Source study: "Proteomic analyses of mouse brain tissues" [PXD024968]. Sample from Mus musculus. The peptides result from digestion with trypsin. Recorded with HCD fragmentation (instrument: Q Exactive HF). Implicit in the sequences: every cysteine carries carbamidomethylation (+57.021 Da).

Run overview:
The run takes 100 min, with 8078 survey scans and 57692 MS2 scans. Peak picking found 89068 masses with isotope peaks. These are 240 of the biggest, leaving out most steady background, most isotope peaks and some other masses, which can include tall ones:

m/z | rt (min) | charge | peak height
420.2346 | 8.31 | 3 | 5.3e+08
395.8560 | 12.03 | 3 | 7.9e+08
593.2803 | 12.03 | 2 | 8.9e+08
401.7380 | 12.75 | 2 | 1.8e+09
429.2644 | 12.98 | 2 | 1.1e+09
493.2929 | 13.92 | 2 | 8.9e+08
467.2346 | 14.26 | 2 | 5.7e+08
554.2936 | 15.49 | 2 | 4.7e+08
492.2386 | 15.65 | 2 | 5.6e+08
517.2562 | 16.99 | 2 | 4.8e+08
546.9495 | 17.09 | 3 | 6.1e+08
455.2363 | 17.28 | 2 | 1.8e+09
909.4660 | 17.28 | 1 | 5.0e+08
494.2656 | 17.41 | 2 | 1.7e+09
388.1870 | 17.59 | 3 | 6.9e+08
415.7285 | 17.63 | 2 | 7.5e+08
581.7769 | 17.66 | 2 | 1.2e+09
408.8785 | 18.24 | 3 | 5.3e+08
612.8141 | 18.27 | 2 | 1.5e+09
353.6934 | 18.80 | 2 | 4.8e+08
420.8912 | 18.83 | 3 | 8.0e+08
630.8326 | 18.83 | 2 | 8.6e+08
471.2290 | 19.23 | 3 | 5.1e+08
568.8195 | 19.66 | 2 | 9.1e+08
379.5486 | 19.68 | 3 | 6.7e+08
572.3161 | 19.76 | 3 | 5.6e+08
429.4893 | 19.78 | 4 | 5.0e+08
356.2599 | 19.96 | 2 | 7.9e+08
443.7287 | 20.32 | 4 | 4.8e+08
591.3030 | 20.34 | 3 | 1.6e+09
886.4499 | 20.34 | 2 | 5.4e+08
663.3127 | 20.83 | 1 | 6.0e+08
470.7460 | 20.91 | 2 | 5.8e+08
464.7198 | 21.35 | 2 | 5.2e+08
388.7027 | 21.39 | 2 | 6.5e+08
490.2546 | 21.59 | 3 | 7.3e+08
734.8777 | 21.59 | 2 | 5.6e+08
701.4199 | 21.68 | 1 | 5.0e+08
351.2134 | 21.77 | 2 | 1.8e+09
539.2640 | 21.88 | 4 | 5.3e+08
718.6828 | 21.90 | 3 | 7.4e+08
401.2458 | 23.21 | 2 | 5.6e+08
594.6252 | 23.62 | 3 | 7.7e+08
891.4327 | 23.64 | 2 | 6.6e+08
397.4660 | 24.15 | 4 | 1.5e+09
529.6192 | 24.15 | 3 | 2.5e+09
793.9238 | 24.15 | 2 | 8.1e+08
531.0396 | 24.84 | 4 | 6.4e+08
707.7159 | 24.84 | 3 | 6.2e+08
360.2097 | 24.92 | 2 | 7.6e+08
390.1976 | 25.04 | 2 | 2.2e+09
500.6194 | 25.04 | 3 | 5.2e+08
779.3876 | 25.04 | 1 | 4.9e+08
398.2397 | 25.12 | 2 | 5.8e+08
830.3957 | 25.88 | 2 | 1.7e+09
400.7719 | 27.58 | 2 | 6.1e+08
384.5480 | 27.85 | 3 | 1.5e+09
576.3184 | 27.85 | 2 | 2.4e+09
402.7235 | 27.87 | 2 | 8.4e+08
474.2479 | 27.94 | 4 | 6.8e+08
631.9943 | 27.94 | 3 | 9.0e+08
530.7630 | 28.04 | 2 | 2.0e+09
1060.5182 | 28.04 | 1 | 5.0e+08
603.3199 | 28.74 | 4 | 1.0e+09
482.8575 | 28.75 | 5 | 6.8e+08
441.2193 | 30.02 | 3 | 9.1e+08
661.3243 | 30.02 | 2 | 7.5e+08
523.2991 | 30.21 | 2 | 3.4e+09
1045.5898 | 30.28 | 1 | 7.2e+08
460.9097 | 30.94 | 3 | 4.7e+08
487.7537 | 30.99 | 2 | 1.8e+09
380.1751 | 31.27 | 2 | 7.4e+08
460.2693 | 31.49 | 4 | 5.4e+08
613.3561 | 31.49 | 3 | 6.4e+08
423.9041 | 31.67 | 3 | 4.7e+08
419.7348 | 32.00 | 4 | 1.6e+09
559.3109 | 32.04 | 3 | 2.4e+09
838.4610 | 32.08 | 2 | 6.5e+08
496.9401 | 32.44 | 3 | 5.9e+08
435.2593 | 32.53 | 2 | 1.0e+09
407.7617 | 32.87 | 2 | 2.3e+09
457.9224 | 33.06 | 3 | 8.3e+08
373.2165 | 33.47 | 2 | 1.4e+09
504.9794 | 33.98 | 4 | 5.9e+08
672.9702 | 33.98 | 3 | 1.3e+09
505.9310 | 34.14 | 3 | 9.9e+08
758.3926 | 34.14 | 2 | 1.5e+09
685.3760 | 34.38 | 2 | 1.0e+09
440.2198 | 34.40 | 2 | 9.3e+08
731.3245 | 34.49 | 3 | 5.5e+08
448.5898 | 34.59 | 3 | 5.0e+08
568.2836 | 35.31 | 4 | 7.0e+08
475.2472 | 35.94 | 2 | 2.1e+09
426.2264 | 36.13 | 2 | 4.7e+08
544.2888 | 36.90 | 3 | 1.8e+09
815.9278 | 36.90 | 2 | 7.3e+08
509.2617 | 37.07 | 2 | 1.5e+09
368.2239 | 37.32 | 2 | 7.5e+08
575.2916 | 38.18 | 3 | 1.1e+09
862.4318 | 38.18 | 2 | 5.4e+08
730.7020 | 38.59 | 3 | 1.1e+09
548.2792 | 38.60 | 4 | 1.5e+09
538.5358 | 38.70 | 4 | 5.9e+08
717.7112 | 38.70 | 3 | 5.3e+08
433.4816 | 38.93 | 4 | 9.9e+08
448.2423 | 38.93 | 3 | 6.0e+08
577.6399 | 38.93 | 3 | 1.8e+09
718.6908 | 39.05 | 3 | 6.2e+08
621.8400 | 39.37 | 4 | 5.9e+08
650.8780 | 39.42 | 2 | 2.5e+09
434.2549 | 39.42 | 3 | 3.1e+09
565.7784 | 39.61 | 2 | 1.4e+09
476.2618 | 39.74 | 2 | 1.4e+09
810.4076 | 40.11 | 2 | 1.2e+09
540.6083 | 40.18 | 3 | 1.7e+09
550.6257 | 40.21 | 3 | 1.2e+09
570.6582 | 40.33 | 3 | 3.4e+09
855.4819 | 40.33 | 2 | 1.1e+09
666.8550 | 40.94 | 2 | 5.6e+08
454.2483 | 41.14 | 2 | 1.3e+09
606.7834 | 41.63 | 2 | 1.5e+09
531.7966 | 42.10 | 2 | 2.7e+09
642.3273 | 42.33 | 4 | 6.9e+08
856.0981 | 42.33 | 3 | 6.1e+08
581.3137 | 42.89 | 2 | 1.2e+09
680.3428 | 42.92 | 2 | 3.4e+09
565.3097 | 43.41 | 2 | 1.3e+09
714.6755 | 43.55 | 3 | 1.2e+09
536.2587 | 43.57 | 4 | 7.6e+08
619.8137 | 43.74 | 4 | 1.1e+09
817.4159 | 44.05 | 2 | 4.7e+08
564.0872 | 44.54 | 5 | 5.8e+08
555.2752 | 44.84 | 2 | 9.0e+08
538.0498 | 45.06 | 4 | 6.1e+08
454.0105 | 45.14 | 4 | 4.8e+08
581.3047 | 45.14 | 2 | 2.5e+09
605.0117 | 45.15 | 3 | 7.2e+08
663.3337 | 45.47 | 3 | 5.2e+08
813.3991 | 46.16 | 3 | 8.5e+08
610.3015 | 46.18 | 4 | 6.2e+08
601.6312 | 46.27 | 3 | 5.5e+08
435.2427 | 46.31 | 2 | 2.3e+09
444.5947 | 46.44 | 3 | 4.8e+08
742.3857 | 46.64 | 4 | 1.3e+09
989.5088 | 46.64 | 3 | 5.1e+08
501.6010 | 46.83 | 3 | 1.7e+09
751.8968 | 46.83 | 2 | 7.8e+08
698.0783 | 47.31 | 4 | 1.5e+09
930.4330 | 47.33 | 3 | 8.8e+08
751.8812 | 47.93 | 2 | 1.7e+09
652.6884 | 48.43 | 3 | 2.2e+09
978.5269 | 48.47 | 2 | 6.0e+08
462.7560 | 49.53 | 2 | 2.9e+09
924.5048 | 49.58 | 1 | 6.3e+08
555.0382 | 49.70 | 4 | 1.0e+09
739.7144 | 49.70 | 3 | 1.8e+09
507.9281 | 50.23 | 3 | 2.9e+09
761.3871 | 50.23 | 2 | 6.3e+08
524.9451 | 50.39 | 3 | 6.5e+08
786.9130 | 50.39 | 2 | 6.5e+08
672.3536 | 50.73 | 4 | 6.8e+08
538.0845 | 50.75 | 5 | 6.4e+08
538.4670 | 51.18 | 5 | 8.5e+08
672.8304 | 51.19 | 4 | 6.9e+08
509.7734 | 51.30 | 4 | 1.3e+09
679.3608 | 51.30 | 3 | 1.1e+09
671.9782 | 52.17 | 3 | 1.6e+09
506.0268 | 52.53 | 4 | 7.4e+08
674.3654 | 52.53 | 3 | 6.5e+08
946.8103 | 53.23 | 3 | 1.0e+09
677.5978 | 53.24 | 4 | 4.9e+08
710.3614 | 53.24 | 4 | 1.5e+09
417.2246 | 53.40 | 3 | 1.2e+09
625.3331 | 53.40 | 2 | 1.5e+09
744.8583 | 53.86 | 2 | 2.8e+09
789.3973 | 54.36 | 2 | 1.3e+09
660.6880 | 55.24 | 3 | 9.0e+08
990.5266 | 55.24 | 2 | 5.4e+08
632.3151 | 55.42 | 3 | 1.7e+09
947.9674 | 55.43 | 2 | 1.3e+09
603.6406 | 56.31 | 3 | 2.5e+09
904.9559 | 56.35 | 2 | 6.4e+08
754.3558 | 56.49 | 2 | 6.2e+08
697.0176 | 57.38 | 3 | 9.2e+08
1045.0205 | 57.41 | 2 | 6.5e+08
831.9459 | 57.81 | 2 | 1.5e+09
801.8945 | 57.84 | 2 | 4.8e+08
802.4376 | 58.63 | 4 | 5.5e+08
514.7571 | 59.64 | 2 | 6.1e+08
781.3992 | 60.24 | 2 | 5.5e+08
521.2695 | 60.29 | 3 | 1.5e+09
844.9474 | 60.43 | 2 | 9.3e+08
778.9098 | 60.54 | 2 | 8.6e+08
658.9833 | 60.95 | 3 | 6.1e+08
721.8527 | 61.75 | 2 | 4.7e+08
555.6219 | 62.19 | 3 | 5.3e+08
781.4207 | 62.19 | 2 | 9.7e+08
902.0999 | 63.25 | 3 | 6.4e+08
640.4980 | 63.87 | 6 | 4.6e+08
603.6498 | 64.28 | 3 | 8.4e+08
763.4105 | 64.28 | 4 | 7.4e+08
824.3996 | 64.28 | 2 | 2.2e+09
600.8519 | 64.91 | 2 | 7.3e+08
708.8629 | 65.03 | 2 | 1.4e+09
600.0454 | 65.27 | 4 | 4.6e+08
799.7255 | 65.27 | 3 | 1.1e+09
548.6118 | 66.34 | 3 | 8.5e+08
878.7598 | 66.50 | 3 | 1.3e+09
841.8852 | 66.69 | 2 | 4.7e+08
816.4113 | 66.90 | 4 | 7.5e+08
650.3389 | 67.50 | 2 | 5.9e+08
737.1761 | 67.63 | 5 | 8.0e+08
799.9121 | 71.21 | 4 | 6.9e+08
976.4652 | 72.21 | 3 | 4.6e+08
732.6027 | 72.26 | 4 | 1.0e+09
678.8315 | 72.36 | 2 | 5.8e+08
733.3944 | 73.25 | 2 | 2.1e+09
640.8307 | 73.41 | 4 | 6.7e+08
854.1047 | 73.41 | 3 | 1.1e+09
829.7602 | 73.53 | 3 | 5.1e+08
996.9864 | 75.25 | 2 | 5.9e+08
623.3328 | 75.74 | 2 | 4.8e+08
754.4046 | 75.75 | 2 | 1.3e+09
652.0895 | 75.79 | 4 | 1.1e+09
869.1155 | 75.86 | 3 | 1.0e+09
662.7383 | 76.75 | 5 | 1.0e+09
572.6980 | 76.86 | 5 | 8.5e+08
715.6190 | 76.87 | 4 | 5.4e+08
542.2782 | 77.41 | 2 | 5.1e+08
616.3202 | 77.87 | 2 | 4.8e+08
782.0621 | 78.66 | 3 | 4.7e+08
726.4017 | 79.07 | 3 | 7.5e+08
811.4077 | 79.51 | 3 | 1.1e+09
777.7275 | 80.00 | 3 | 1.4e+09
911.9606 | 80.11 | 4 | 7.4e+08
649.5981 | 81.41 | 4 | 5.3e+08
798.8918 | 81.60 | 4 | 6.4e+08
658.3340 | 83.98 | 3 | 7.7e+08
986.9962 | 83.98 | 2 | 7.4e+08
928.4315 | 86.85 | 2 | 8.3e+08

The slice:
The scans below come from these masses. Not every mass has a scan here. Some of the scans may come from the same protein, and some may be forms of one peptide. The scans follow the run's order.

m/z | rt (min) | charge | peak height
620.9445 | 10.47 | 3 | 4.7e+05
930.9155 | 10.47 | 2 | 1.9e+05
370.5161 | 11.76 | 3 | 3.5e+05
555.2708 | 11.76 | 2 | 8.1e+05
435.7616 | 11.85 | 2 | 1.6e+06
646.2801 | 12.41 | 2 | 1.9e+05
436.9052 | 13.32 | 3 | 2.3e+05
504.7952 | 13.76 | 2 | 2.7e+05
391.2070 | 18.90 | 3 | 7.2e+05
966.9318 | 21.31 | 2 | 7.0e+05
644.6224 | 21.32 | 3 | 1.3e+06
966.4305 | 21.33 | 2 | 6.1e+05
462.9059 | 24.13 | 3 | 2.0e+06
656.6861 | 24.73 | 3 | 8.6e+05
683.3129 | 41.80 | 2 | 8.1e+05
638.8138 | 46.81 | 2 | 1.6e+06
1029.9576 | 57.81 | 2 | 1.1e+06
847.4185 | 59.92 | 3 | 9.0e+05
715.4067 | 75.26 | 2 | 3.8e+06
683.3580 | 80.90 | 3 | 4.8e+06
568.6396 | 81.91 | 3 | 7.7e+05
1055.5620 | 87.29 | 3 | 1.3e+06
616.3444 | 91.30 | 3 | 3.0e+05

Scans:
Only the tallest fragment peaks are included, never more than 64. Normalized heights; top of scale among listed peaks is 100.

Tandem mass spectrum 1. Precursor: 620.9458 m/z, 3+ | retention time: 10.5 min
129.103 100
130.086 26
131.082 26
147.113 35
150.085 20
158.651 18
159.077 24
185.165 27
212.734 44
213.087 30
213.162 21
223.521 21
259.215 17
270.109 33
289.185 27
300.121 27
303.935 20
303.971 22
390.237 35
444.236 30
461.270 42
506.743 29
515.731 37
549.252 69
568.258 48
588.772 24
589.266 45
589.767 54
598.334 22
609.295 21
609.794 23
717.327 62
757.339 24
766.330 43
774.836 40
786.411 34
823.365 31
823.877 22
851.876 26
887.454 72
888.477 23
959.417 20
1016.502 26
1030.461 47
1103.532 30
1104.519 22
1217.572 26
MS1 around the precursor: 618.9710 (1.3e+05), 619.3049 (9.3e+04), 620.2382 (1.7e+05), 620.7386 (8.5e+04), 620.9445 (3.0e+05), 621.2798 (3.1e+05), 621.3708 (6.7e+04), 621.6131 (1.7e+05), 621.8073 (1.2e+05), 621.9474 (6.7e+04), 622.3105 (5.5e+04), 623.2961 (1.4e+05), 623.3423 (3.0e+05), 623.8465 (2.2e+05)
Peptide: ASGPDSENSETSTHATAAK, 99%
Source protein: Protein phosphatase 1 regulatory subunit 12B (Ppp1r12b, Q8BG95)
Assigned peaks: y1 = 147.113; y3 = 289.185; y4 = 390.237; y5 = 461.270; y6 = 598.334; y8 = 786.411; y9 = 887.454; y9++ = 444.236; y10 = 1016.502; y11 = 1103.532; y12 = 1217.572; y12++ = 609.295; y14++ = 717.327; y15++ = 774.836; y16++ = 823.365; y16+++ = 549.252; y17++ = 851.876; y17+++ = 568.258; b2 = 159.077; y1-H2O = 129.103; y1-NH3 = 130.086; y15-NH3++ = 766.330; a2 = 131.082; internal-PD = 213.087; internal-GPD = 270.109; internal-PDS = 300.121; y12++ M+1 = 609.794

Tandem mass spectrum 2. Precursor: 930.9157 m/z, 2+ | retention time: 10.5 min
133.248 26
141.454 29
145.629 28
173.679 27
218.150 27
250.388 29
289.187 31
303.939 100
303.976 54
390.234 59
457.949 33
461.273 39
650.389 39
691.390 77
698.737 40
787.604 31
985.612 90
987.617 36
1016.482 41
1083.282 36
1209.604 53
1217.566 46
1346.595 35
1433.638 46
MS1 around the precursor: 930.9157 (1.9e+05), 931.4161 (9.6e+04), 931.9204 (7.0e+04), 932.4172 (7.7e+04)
Same neutral mass as scan 1, in a different charge state and at about the same time. The peaks in common include scan 1's y3, y4, y5, y10 and y12.
Peptide: ASGPDSENSETSTHATAAK, 90%
Source protein: Protein phosphatase 1 regulatory subunit 12B (Ppp1r12b, Q8BG95)
Assigned peaks: y2 = 218.150; y3 = 289.187; y4 = 390.234; y5 = 461.273; y10 = 1016.482; y12 = 1217.566; y13 = 1346.595; y14 = 1433.638

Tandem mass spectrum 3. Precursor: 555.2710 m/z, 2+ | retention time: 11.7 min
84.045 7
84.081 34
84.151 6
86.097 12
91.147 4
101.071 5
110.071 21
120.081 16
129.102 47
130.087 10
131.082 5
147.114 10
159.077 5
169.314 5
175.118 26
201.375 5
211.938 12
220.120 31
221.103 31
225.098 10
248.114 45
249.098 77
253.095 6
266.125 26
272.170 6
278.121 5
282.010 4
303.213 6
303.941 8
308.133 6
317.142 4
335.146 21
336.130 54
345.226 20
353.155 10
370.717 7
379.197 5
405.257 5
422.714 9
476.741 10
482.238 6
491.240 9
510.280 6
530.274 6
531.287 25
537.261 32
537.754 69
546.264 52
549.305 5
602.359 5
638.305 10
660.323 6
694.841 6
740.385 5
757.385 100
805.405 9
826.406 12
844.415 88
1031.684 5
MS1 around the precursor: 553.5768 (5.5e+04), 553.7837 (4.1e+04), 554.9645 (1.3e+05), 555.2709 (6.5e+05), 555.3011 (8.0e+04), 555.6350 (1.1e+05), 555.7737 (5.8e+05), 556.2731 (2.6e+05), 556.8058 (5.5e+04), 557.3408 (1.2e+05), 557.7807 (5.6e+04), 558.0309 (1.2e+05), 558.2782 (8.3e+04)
Peptide: QHSPEGEGLR, 99%
Source protein: Cardiomyopathy-associated protein 5 (Cmya5, Q70KF4)
Assigned peaks: y1 = 175.118; y3 = 345.226; y5 = 531.287; y6 = 660.323; y7 = 757.385; y7++ = 379.197; y8 = 844.415; y8++ = 422.714; y9++ = 491.240; b2 = 266.125; b3 = 353.155; y8-H2O = 826.406; y9-H2O++ = 482.238; b2-H2O = 248.114; b2-NH3 = 249.098; b3-H2O = 335.146; b3-NH3 = 336.130; a1 = 101.071; precursor-H2O++ = 546.264; internal-HS = 225.098; Imm-E-H2O = 84.045; Imm-L/I = 86.097; Imm-H = 110.071

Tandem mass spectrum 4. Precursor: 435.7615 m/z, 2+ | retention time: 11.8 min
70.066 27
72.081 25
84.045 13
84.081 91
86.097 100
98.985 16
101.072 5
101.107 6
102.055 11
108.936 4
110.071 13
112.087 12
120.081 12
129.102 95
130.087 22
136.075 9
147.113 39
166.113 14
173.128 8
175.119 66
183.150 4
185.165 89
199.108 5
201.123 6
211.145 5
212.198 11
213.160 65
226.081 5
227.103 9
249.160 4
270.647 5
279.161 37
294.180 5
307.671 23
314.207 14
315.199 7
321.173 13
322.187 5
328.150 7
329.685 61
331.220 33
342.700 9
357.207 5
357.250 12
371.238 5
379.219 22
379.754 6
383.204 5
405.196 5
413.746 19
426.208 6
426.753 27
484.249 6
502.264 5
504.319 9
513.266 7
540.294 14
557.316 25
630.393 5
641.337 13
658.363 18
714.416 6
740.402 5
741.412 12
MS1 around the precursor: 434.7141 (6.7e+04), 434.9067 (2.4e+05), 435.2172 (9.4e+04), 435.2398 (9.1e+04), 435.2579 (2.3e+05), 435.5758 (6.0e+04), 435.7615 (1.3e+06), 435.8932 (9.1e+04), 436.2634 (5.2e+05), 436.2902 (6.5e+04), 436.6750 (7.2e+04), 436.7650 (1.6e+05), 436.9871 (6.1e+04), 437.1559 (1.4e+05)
Peptide: IVTPERR, 99%
Source protein: Caveolae-associated protein 4 (Cavin4, A2AMM0)
Assigned peaks: y1 = 175.119; y2 = 331.220; y4 = 557.316; y4++ = 279.161; y5 = 658.363; y5++ = 329.685; y6++ = 379.219; b2 = 213.160; b3 = 314.207; y4-NH3++ = 270.647; y5-NH3 = 641.337; y5-NH3++ = 321.173; y6-NH3 = 740.402; a2 = 185.165; precursor-H2O++ = 426.753; internal-VT-CO = 173.128; internal-TP = 199.108; internal-VT = 201.123; internal-PE = 227.103; internal-TPE = 328.150; internal-PER = 383.204; internal-TPER = 484.249; Imm-P = 70.066; Imm-V = 72.081; Imm-E-H2O = 84.045; Imm-L/I = 86.097; Imm-E = 102.055; Imm-R-NH3 = 112.087

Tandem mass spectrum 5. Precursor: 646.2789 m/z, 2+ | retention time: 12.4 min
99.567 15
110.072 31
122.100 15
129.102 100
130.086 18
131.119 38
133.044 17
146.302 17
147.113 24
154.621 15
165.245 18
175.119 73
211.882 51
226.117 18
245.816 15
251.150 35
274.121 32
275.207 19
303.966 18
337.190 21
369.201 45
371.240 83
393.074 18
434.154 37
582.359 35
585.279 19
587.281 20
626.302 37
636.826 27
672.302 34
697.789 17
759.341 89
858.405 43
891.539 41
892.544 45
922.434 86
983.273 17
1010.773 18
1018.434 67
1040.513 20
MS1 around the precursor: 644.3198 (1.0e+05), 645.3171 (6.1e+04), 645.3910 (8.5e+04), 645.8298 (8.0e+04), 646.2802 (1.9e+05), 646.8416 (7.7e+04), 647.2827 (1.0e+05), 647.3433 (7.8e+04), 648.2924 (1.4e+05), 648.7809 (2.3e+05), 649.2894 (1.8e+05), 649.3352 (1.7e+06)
Peptide: LCCVSSTDHGR, 99%
Source protein: Sialidase-2 (Neu2, Q9JMH3)
Assigned peaks: y1 = 175.119; y3 = 369.201; y5 = 585.279; y6 = 672.302; y7 = 759.341; y8 = 858.405; y9 = 1018.434; b2 = 274.121; b3 = 434.154; Imm-H = 110.072; Imm-C(cam) = 133.044

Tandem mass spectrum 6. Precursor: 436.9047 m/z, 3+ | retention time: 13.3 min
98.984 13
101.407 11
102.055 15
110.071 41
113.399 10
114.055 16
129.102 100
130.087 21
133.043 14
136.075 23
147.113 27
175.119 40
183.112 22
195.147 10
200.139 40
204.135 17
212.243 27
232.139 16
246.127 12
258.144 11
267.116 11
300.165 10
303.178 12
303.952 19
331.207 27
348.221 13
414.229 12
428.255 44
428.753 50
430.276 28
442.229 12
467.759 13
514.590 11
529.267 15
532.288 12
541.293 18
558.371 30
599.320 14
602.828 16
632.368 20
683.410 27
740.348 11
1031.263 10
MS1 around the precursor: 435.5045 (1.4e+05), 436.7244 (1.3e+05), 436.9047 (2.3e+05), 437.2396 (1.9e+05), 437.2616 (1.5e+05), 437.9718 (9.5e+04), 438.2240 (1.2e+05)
Peptide: NLEEQHKVVGR, 99%
Source protein: Cardiomyopathy-associated protein 5 (Cmya5, Q70KF4)
Assigned peaks: y1 = 175.119; y2 = 232.139; y3 = 331.207; y4 = 430.276; y5 = 558.371; y6++ = 348.221; y9++ = 541.293; y8-H2O++ = 467.759; y9-H2O++ = 532.288; a2 = 200.139; Imm-E = 102.055; Imm-H = 110.071

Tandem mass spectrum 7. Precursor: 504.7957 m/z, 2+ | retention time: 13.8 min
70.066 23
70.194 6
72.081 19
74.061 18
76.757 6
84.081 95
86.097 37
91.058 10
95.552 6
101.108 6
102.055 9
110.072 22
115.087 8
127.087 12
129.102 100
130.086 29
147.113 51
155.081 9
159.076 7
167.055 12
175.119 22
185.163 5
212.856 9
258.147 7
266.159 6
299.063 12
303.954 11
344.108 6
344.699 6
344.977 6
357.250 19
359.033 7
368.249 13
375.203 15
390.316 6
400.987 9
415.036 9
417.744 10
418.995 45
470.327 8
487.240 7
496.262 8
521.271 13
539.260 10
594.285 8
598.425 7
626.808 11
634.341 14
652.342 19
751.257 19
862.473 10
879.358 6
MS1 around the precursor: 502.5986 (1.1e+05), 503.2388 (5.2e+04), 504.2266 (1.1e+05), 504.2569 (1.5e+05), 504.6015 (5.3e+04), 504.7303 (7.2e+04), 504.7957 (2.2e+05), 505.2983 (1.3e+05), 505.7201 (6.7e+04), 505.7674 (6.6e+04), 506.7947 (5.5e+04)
Peptide: TGDHKLPLK, 99%
Source protein: Cardiomyopathy-associated protein 5 (Cmya5, Q70KF4)
Assigned peaks: y1 = 147.113; y3 = 357.250; y4 = 470.327; y5 = 598.425; y6++ = 368.249; b2 = 159.076; b5 = 539.260; b6 = 652.342; b7++ = 375.203; b8 = 862.473; y1-H2O = 129.102; y1-NH3 = 130.086; b6-H2O = 634.341; a1 = 74.061; Imm-P = 70.066; Imm-K-NH3 = 84.081; Imm-L/I = 86.097; Imm-K = 101.108; Imm-H = 110.072

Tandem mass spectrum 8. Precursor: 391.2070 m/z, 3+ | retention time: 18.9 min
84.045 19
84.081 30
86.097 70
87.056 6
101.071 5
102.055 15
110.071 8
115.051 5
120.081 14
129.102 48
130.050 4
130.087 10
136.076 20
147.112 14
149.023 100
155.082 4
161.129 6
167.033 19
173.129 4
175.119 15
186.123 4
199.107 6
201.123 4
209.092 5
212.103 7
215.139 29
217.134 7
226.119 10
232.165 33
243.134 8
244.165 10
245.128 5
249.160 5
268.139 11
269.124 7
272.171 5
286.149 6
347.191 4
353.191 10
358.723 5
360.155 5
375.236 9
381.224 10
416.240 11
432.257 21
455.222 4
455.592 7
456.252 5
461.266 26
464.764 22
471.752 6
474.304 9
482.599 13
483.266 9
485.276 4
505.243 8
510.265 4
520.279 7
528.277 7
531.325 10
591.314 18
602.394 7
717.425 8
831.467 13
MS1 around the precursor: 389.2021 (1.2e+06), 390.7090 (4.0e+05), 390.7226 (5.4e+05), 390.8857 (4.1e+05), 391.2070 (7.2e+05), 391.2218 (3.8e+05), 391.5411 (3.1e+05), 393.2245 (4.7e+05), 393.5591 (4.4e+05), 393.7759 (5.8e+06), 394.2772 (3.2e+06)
Peptide: GGPEDGKVSGLR, 99%
Source protein: Striated muscle-specific serine/threonine-protein kinase (Speg, Q62407)
Assigned peaks: y1 = 175.119; y4 = 432.257; y5 = 531.325; y7++ = 358.723; y8 = 831.467; y8++ = 416.240; y10+++ = 353.191; b2 = 115.051; b3 = 212.103; y9-H2O++ = 471.752; y10-H2O++ = 520.279; a2 = 87.056; Imm-E-H2O = 84.045; Imm-K-NH3 = 84.081; Imm-L/I = 86.097; Imm-E = 102.055

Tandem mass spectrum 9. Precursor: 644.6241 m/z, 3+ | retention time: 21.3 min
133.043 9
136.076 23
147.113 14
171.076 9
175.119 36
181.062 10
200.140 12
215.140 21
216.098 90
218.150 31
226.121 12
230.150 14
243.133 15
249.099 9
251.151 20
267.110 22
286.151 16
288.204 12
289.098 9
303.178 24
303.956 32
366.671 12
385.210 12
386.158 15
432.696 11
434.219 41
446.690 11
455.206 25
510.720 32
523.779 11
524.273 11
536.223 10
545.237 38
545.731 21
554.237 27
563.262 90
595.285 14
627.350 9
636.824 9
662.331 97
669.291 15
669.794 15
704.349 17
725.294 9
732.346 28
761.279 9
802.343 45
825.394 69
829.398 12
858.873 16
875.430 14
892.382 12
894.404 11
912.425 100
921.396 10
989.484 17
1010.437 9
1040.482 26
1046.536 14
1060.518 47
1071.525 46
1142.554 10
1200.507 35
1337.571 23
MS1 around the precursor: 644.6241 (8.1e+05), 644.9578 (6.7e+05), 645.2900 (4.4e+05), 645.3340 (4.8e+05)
Peptide: TNIHEHCQSYVEMQR, 99%
Source protein: SH3 and cysteine-rich domain-containing protein 3 (Stac3, Q8BZ71)
Assigned peaks: y1 = 175.119; y2 = 303.178; y3 = 434.219; y4 = 563.262; y5 = 662.331; y6 = 825.394; y7 = 912.425; y8 = 1040.482; y9 = 1200.507; y10 = 1337.571; y10++ = 669.291; y12++ = 802.343; b2 = 216.098; b5 = 595.285; b6 = 732.346; b6++ = 366.671; b7 = 892.382; b7++ = 446.690; b8++ = 510.720; b9++ = 554.237; y2-NH3 = 286.151; y11-NH3++ = 725.294; a6 = 704.349; internal-HE-H2O = 249.099; internal-IH = 251.151; internal-HE = 267.110; internal-CQ = 289.098; Imm-C(cam) = 133.043; Imm-Y = 136.076; y10++ M+1 = 669.794

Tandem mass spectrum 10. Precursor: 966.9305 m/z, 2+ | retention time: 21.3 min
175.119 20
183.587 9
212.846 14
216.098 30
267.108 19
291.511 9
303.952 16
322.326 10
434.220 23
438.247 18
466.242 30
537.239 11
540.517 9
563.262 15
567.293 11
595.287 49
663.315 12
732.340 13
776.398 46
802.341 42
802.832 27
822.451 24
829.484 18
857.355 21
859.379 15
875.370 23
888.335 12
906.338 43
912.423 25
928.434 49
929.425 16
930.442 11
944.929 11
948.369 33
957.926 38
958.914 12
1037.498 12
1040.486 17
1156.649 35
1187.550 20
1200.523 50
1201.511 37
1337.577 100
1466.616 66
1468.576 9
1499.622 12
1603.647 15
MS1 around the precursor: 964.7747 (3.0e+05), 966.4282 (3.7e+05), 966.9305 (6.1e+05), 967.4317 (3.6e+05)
Peptide: TNIHEHCQSYVEMQR picked at isotope +1, 99%
Source protein: SH3 and cysteine-rich domain-containing protein 3 (Stac3, Q8BZ71)
Assigned peaks: y1 = 175.119; y3 = 434.220; y4 = 563.262; y7 = 912.423; y8 = 1040.486; y9 = 1200.523; y10 = 1337.577; y11 = 1466.616; y12++ = 802.341; b2 = 216.098; b4 = 466.242; b5 = 595.287; b6 = 732.340; a4 = 438.247; a5 = 567.293; precursor-NH3++ = 957.926; internal-HE = 267.108

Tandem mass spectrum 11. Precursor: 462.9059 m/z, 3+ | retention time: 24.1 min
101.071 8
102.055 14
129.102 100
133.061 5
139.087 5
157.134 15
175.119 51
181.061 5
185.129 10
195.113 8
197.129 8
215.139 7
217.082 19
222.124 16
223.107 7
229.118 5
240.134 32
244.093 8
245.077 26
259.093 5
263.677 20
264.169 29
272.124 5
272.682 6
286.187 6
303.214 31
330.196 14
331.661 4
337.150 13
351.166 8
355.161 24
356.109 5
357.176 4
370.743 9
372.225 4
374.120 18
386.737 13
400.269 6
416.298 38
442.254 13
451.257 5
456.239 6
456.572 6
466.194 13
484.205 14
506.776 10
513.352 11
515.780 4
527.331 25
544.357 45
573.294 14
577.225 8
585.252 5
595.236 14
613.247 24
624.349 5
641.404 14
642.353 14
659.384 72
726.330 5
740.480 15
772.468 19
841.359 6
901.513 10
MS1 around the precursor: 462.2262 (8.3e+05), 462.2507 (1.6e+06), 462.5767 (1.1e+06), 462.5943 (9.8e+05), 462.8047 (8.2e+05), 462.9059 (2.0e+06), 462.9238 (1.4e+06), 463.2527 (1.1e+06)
Peptide: ENNEQLDLQRK, 65%; else ENNEQLLDQRK, 10%
The order of two neighbouring residues is in doubt.
Assigned peaks, assuming the first: y2 = 303.214; y4 = 544.357; y4++ = 272.682; y5 = 659.384; y5++ = 330.196; y6 = 772.468; y6++ = 386.737; b2 = 244.093; y1-H2O = 129.102; y2-NH3 = 286.187; y4-NH3 = 527.331; y4-NH3++ = 264.169; y5-NH3 = 642.353; y7-NH3++ = 442.254; y8-NH3++ = 506.776; a1 = 102.055; internal-QLD = 357.176; Imm-Q = 101.071

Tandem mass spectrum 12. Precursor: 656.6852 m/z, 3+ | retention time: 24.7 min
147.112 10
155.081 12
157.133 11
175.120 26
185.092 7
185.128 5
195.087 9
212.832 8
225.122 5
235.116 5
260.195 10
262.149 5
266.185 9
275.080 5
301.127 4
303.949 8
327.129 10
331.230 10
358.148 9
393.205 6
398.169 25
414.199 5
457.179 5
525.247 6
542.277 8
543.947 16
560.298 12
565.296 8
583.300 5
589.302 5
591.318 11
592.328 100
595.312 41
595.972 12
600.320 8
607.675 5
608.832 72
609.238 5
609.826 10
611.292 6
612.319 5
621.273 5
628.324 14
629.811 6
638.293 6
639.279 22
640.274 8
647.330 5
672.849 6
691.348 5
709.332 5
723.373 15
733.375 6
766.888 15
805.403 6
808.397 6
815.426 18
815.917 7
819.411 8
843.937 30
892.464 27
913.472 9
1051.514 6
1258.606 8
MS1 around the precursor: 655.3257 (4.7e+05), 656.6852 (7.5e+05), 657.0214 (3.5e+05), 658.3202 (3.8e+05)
Peptide: ALPGPSTQPPATPTSPHRR, 99%
Source protein: Striated muscle-specific serine/threonine-protein kinase (Speg, Q62407)
Assigned peaks: y1 = 175.120; y10++ = 560.298; y11++ = 608.832; y12++ = 672.849; y13++ = 723.373; y14++ = 766.888; y15++ = 815.426; y16++ = 843.937; y17++ = 892.464; y17+++ = 595.312; b2 = 185.128; b17++ = 819.411; y11-NH3++ = 600.320; a2 = 157.133; internal-PSTQ = 414.199; internal-PPATPT = 565.296

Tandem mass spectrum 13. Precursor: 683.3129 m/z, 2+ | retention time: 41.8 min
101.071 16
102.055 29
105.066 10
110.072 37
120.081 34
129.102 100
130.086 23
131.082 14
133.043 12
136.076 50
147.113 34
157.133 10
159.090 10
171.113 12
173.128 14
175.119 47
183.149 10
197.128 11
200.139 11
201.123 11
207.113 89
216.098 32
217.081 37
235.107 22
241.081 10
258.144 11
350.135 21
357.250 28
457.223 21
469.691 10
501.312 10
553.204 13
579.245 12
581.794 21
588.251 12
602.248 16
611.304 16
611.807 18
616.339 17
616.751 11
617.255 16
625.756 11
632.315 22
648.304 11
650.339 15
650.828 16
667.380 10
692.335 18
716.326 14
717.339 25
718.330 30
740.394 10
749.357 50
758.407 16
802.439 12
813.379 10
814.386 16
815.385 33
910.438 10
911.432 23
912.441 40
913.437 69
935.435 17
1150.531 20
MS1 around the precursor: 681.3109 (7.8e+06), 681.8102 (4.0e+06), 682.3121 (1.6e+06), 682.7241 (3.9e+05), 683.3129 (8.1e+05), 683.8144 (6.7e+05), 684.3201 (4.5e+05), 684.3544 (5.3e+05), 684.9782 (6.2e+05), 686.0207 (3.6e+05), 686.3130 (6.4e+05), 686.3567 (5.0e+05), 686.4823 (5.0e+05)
Peptide: SQTNWGPGESFR, 90%
Source protein: Lamin-B2 (Lmnb2, P21619)
Assigned peaks: y1 = 175.119; y6 = 692.335; y7 = 749.357; y8 = 935.435; y10 = 1150.531; b2 = 216.098; Imm-Q = 101.071; Imm-E = 102.055; Imm-F = 120.081; Imm-W = 159.090

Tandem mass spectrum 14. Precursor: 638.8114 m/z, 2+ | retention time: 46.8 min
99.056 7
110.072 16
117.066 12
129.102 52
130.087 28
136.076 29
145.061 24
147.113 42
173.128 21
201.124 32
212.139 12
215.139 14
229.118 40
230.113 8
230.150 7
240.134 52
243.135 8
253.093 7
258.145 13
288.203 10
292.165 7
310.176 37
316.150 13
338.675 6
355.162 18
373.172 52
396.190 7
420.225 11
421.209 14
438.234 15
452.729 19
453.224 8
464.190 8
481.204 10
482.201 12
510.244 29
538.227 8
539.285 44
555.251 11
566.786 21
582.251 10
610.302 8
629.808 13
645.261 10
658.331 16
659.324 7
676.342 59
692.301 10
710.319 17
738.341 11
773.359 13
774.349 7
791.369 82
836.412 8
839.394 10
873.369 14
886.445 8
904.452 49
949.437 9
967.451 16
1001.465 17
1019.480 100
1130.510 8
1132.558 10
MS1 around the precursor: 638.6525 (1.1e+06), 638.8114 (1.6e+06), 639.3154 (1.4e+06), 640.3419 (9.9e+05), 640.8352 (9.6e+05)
Peptide: KEDLDIVCER, 98%
Source protein: DNA mismatch repair protein Mlh1 (Mlh1, Q9JK91)
Assigned peaks: y3 = 464.190; y5 = 676.342; y5++ = 338.675; y6 = 791.369; y6++ = 396.190; y7 = 904.452; y7++ = 452.729; y8 = 1019.480; y8++ = 510.244; b2 = 258.145; b3 = 373.172; y5-H2O = 658.331; y6-H2O = 773.359; y6-NH3 = 774.349; y7-H2O = 886.445; y8-H2O = 1001.465; y9-H2O = 1130.510; b2-H2O = 240.134; b3-H2O = 355.162; a2 = 230.150; precursor-H2O++ = 629.808; internal-DL-CO = 201.124; internal-DL = 229.118

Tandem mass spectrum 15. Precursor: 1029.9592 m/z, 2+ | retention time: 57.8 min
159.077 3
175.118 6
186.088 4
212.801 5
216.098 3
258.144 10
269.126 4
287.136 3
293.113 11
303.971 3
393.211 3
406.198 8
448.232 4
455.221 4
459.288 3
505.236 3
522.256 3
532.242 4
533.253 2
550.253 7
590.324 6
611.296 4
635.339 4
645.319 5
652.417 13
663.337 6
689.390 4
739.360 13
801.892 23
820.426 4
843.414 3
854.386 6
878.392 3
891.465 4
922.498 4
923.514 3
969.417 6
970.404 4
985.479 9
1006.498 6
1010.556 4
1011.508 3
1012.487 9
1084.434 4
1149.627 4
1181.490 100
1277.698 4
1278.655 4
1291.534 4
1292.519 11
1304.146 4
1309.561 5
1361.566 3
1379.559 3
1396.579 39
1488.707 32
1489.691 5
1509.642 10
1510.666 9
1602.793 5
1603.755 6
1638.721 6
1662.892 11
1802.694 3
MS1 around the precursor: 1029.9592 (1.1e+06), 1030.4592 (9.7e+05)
Peptide: TGVYELSQPDDDQYCLR, 99%
Source protein: Striated muscle-specific serine/threonine-protein kinase (Speg, Q62407)
Assigned peaks: y1 = 175.118; y3 = 448.232; y4 = 611.296; y5 = 739.360; y6 = 854.386; y7 = 969.417; y8 = 1084.434; y9 = 1181.490; y10 = 1309.561; y11 = 1396.579; y12 = 1509.642; y13 = 1638.721; b2 = 159.077; b3 = 258.144; b5 = 550.253; b6 = 663.337; y10-H2O = 1291.534; y10-NH3 = 1292.519; y11-NH3 = 1379.559; b5-H2O = 532.242; b6-H2O = 645.319; a5 = 522.256; a6 = 635.339; internal-SQ = 216.098; internal-YE = 293.113; internal-YEL = 406.198

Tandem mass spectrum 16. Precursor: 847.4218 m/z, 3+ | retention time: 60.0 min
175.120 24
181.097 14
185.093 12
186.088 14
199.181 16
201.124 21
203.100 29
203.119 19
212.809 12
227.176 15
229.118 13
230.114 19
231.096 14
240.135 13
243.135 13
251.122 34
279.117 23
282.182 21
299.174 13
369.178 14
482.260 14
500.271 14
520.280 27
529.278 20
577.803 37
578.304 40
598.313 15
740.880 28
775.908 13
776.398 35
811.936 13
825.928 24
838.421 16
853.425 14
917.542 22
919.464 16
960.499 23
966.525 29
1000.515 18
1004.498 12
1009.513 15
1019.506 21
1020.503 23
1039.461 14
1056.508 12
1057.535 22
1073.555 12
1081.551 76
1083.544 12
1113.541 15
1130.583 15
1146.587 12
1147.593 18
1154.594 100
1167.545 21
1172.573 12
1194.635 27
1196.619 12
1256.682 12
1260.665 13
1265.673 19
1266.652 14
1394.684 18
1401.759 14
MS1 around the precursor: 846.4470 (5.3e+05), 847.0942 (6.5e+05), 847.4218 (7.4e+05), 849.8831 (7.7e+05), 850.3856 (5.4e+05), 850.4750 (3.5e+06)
Peptide: TQASLEPEAEDLVPPPTSGWEKR picked at isotope +3, 30%; else TQ[Deamidated]ASLEPEAEDLVPPPTSGWEKR picked at isotope +2, 25%
Either deamidation, or the instrument picked a heavier isotope.
Source protein: Cardiomyopathy-associated protein 5 (Cmya5, Q70KF4), if the peptide is right
Assigned peaks, assuming the first: y1 = 175.120; y8 = 960.499; y9 = 1057.535; y9++ = 529.278; y10 = 1154.594; y10++ = 577.803; b2 = 230.114; b10-NH3 = 1039.461; y10++ M+1 = 578.304

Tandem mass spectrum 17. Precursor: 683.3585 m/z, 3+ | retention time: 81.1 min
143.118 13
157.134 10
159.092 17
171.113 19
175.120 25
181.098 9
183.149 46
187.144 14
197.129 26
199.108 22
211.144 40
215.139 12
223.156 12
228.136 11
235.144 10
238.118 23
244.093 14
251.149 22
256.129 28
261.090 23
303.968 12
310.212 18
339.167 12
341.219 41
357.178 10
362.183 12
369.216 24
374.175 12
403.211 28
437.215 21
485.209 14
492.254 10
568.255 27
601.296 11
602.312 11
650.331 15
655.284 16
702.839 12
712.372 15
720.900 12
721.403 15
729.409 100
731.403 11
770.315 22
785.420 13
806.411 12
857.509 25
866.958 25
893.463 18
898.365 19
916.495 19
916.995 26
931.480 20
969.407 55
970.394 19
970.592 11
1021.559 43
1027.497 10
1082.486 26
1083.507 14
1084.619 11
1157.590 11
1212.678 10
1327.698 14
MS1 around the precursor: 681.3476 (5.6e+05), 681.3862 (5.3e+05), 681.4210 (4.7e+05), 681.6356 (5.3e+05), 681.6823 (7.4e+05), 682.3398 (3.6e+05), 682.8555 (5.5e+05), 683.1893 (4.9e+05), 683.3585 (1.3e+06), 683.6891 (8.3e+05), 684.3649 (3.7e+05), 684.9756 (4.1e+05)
Peptide: DGQLLPPPAPEPSCLWLR picked at isotope +2, 40%
Source protein: Striated muscle-specific serine/threonine-protein kinase (Speg, Q62407), if the peptide is right
Assigned peaks: y1 = 175.120; y7 = 931.480; y9 = 1157.590; Imm-W = 159.092

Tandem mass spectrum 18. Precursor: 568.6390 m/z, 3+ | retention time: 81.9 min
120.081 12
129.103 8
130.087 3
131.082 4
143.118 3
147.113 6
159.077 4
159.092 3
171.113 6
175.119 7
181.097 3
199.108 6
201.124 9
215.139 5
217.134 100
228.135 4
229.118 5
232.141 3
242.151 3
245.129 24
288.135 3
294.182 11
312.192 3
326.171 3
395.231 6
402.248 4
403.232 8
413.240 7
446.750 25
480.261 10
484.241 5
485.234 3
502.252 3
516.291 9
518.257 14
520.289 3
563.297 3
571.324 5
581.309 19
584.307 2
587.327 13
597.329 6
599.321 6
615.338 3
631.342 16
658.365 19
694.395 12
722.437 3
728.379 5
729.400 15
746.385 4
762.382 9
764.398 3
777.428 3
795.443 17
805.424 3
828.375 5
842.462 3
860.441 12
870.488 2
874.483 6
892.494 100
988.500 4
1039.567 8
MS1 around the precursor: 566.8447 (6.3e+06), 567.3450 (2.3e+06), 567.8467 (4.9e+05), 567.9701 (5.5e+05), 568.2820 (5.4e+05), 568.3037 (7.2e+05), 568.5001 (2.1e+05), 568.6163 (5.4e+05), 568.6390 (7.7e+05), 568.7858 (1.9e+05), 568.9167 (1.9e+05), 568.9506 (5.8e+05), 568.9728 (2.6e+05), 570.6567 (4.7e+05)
Peptide: unknown

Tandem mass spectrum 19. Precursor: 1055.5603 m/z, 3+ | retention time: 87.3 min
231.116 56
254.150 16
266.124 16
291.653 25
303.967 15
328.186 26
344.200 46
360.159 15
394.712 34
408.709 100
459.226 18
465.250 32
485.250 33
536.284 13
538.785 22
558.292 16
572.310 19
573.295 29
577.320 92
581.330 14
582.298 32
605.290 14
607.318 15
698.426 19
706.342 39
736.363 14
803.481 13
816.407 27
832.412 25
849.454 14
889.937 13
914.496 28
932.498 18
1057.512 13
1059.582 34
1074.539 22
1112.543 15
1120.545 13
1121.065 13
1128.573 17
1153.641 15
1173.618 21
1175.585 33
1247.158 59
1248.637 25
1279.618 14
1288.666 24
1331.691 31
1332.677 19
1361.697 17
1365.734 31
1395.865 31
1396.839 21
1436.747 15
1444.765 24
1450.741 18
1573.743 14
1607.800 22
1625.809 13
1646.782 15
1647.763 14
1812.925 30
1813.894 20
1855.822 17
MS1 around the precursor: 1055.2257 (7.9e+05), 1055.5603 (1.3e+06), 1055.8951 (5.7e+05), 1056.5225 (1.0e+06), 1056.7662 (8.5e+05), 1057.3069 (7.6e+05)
Peptide: MVLVDLPGVINTVTSGMAPDTKETIFSISK picked at isotope +1, 65%; else MVLVDLPGVIN[Deamidated]TVTSGMAPDTKETIFSISK, 10%
Either deamidation, or the instrument picked a heavier isotope.
Source protein: Dynamin-like GTPase OPA1, mitochondrial (Opa1, P58281), if the peptide is right
Assigned peaks, assuming the first: y5 = 581.330; y10 = 1153.641; y10++ = 577.320; y12 = 1365.734; y13 = 1436.747; y17 = 1812.925; y24++ = 1247.158; b2 = 231.116; b3 = 344.200; b5 = 558.292; y15-NH3 = 1607.800; internal-PGV = 254.150; internal-LVD = 328.186

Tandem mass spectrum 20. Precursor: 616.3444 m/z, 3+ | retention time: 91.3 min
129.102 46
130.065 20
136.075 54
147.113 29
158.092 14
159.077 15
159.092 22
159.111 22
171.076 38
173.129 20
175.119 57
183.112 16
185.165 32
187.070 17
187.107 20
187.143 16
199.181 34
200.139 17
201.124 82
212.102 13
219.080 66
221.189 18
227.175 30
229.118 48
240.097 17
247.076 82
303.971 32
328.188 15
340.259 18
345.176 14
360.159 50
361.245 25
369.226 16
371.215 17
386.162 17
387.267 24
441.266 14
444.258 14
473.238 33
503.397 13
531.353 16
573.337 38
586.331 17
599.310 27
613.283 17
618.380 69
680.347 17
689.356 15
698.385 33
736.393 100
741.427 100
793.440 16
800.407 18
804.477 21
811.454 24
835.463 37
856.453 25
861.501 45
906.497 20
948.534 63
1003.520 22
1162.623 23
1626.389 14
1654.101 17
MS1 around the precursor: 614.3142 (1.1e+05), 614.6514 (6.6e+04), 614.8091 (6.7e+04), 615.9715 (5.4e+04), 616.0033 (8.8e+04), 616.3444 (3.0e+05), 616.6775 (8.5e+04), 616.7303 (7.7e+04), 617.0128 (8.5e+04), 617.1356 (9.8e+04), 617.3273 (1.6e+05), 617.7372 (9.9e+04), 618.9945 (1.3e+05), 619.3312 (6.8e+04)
Peptide: DMLILVDVSGSVSGLTLK, 99%
Source protein: Voltage-dependent calcium channel subunit alpha-2/delta-1 (Cacna2d1, O08532)
Assigned peaks: y1 = 147.113; y3 = 361.245; y5 = 531.353; y6 = 618.380; y8 = 804.477; y9 = 861.501; y10 = 948.534; y12 = 1162.623; b2 = 247.076; b3 = 360.159; b4 = 473.238; b5 = 586.331; b7 = 800.407; y1-H2O = 129.102; a2 = 219.080; internal-LVD = 328.188; internal-LIL = 340.259

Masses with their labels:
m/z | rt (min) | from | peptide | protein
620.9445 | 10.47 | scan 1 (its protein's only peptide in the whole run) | ASGPDSENSETSTHATAAK | Ppp1r12b (rests on one peptide)
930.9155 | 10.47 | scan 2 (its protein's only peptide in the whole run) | ASGPDSENSETSTHATAAK | Ppp1r12b (rests on one peptide)
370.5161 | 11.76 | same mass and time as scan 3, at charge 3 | QHSPEGEGLR | Cmya5
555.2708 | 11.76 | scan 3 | QHSPEGEGLR | Cmya5
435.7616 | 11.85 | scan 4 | IVTPERR | Cavin4
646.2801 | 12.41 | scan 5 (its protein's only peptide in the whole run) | LCCVSSTDHGR | Neu2 (rests on one peptide)
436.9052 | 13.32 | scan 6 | NLEEQHKVVGR | Cmya5
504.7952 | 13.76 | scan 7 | TGDHKLPLK | Cmya5
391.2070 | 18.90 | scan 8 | GGPEDGKVSGLR | Speg
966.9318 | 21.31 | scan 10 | TNIHEHCQSYVEMQR picked at isotope +1 | Stac3
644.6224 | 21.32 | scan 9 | TNIHEHCQSYVEMQR | Stac3
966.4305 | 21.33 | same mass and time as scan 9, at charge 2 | TNIHEHCQSYVEMQR | Stac3
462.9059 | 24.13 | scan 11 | ENNEQLDLQRK (uncertain) | -
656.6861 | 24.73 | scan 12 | ALPGPSTQPPATPTSPHRR | Speg
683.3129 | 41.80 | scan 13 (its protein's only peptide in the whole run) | SQTNWGPGESFR | Lmnb2 (rests on one peptide)
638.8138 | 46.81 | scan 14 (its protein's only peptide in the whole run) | KEDLDIVCER | Mlh1 (rests on one peptide)
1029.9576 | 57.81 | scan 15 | TGVYELSQPDDDQYCLR | Speg
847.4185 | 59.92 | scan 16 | TQASLEPEAEDLVPPPTSGWEKR picked at isotope +3 (only a guess) | Cmya5, if the peptide is right
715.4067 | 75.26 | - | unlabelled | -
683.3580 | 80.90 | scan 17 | DGQLLPPPAPEPSCLWLR picked at isotope +2 (only a guess) | Speg, if the peptide is right
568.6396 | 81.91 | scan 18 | unlabelled | -
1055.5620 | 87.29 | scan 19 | MVLVDLPGVINTVTSGMAPDTKETIFSISK picked at isotope +1 (uncertain) | Opa1, if the peptide is right
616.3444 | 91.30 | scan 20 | DMLILVDVSGSVSGLTLK | Cacna2d1

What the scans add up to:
- Scans 3, 6 and 7: 3 peptides of Cardiomyopathy-associated protein 5 (Cmya5, Q70KF4). These scans cover residues 928-936, 2971-2981 and 3513-3522 of its 3739 residues. Scan 16 may belong here too.
- Scans 8, 12 and 15: 3 peptides of Striated muscle-specific serine/threonine-protein kinase (Speg, Q62407). These scans cover residues 323-341, 1439-1455 and 2082-2093 of its 3262 residues. Scan 17 may belong here too.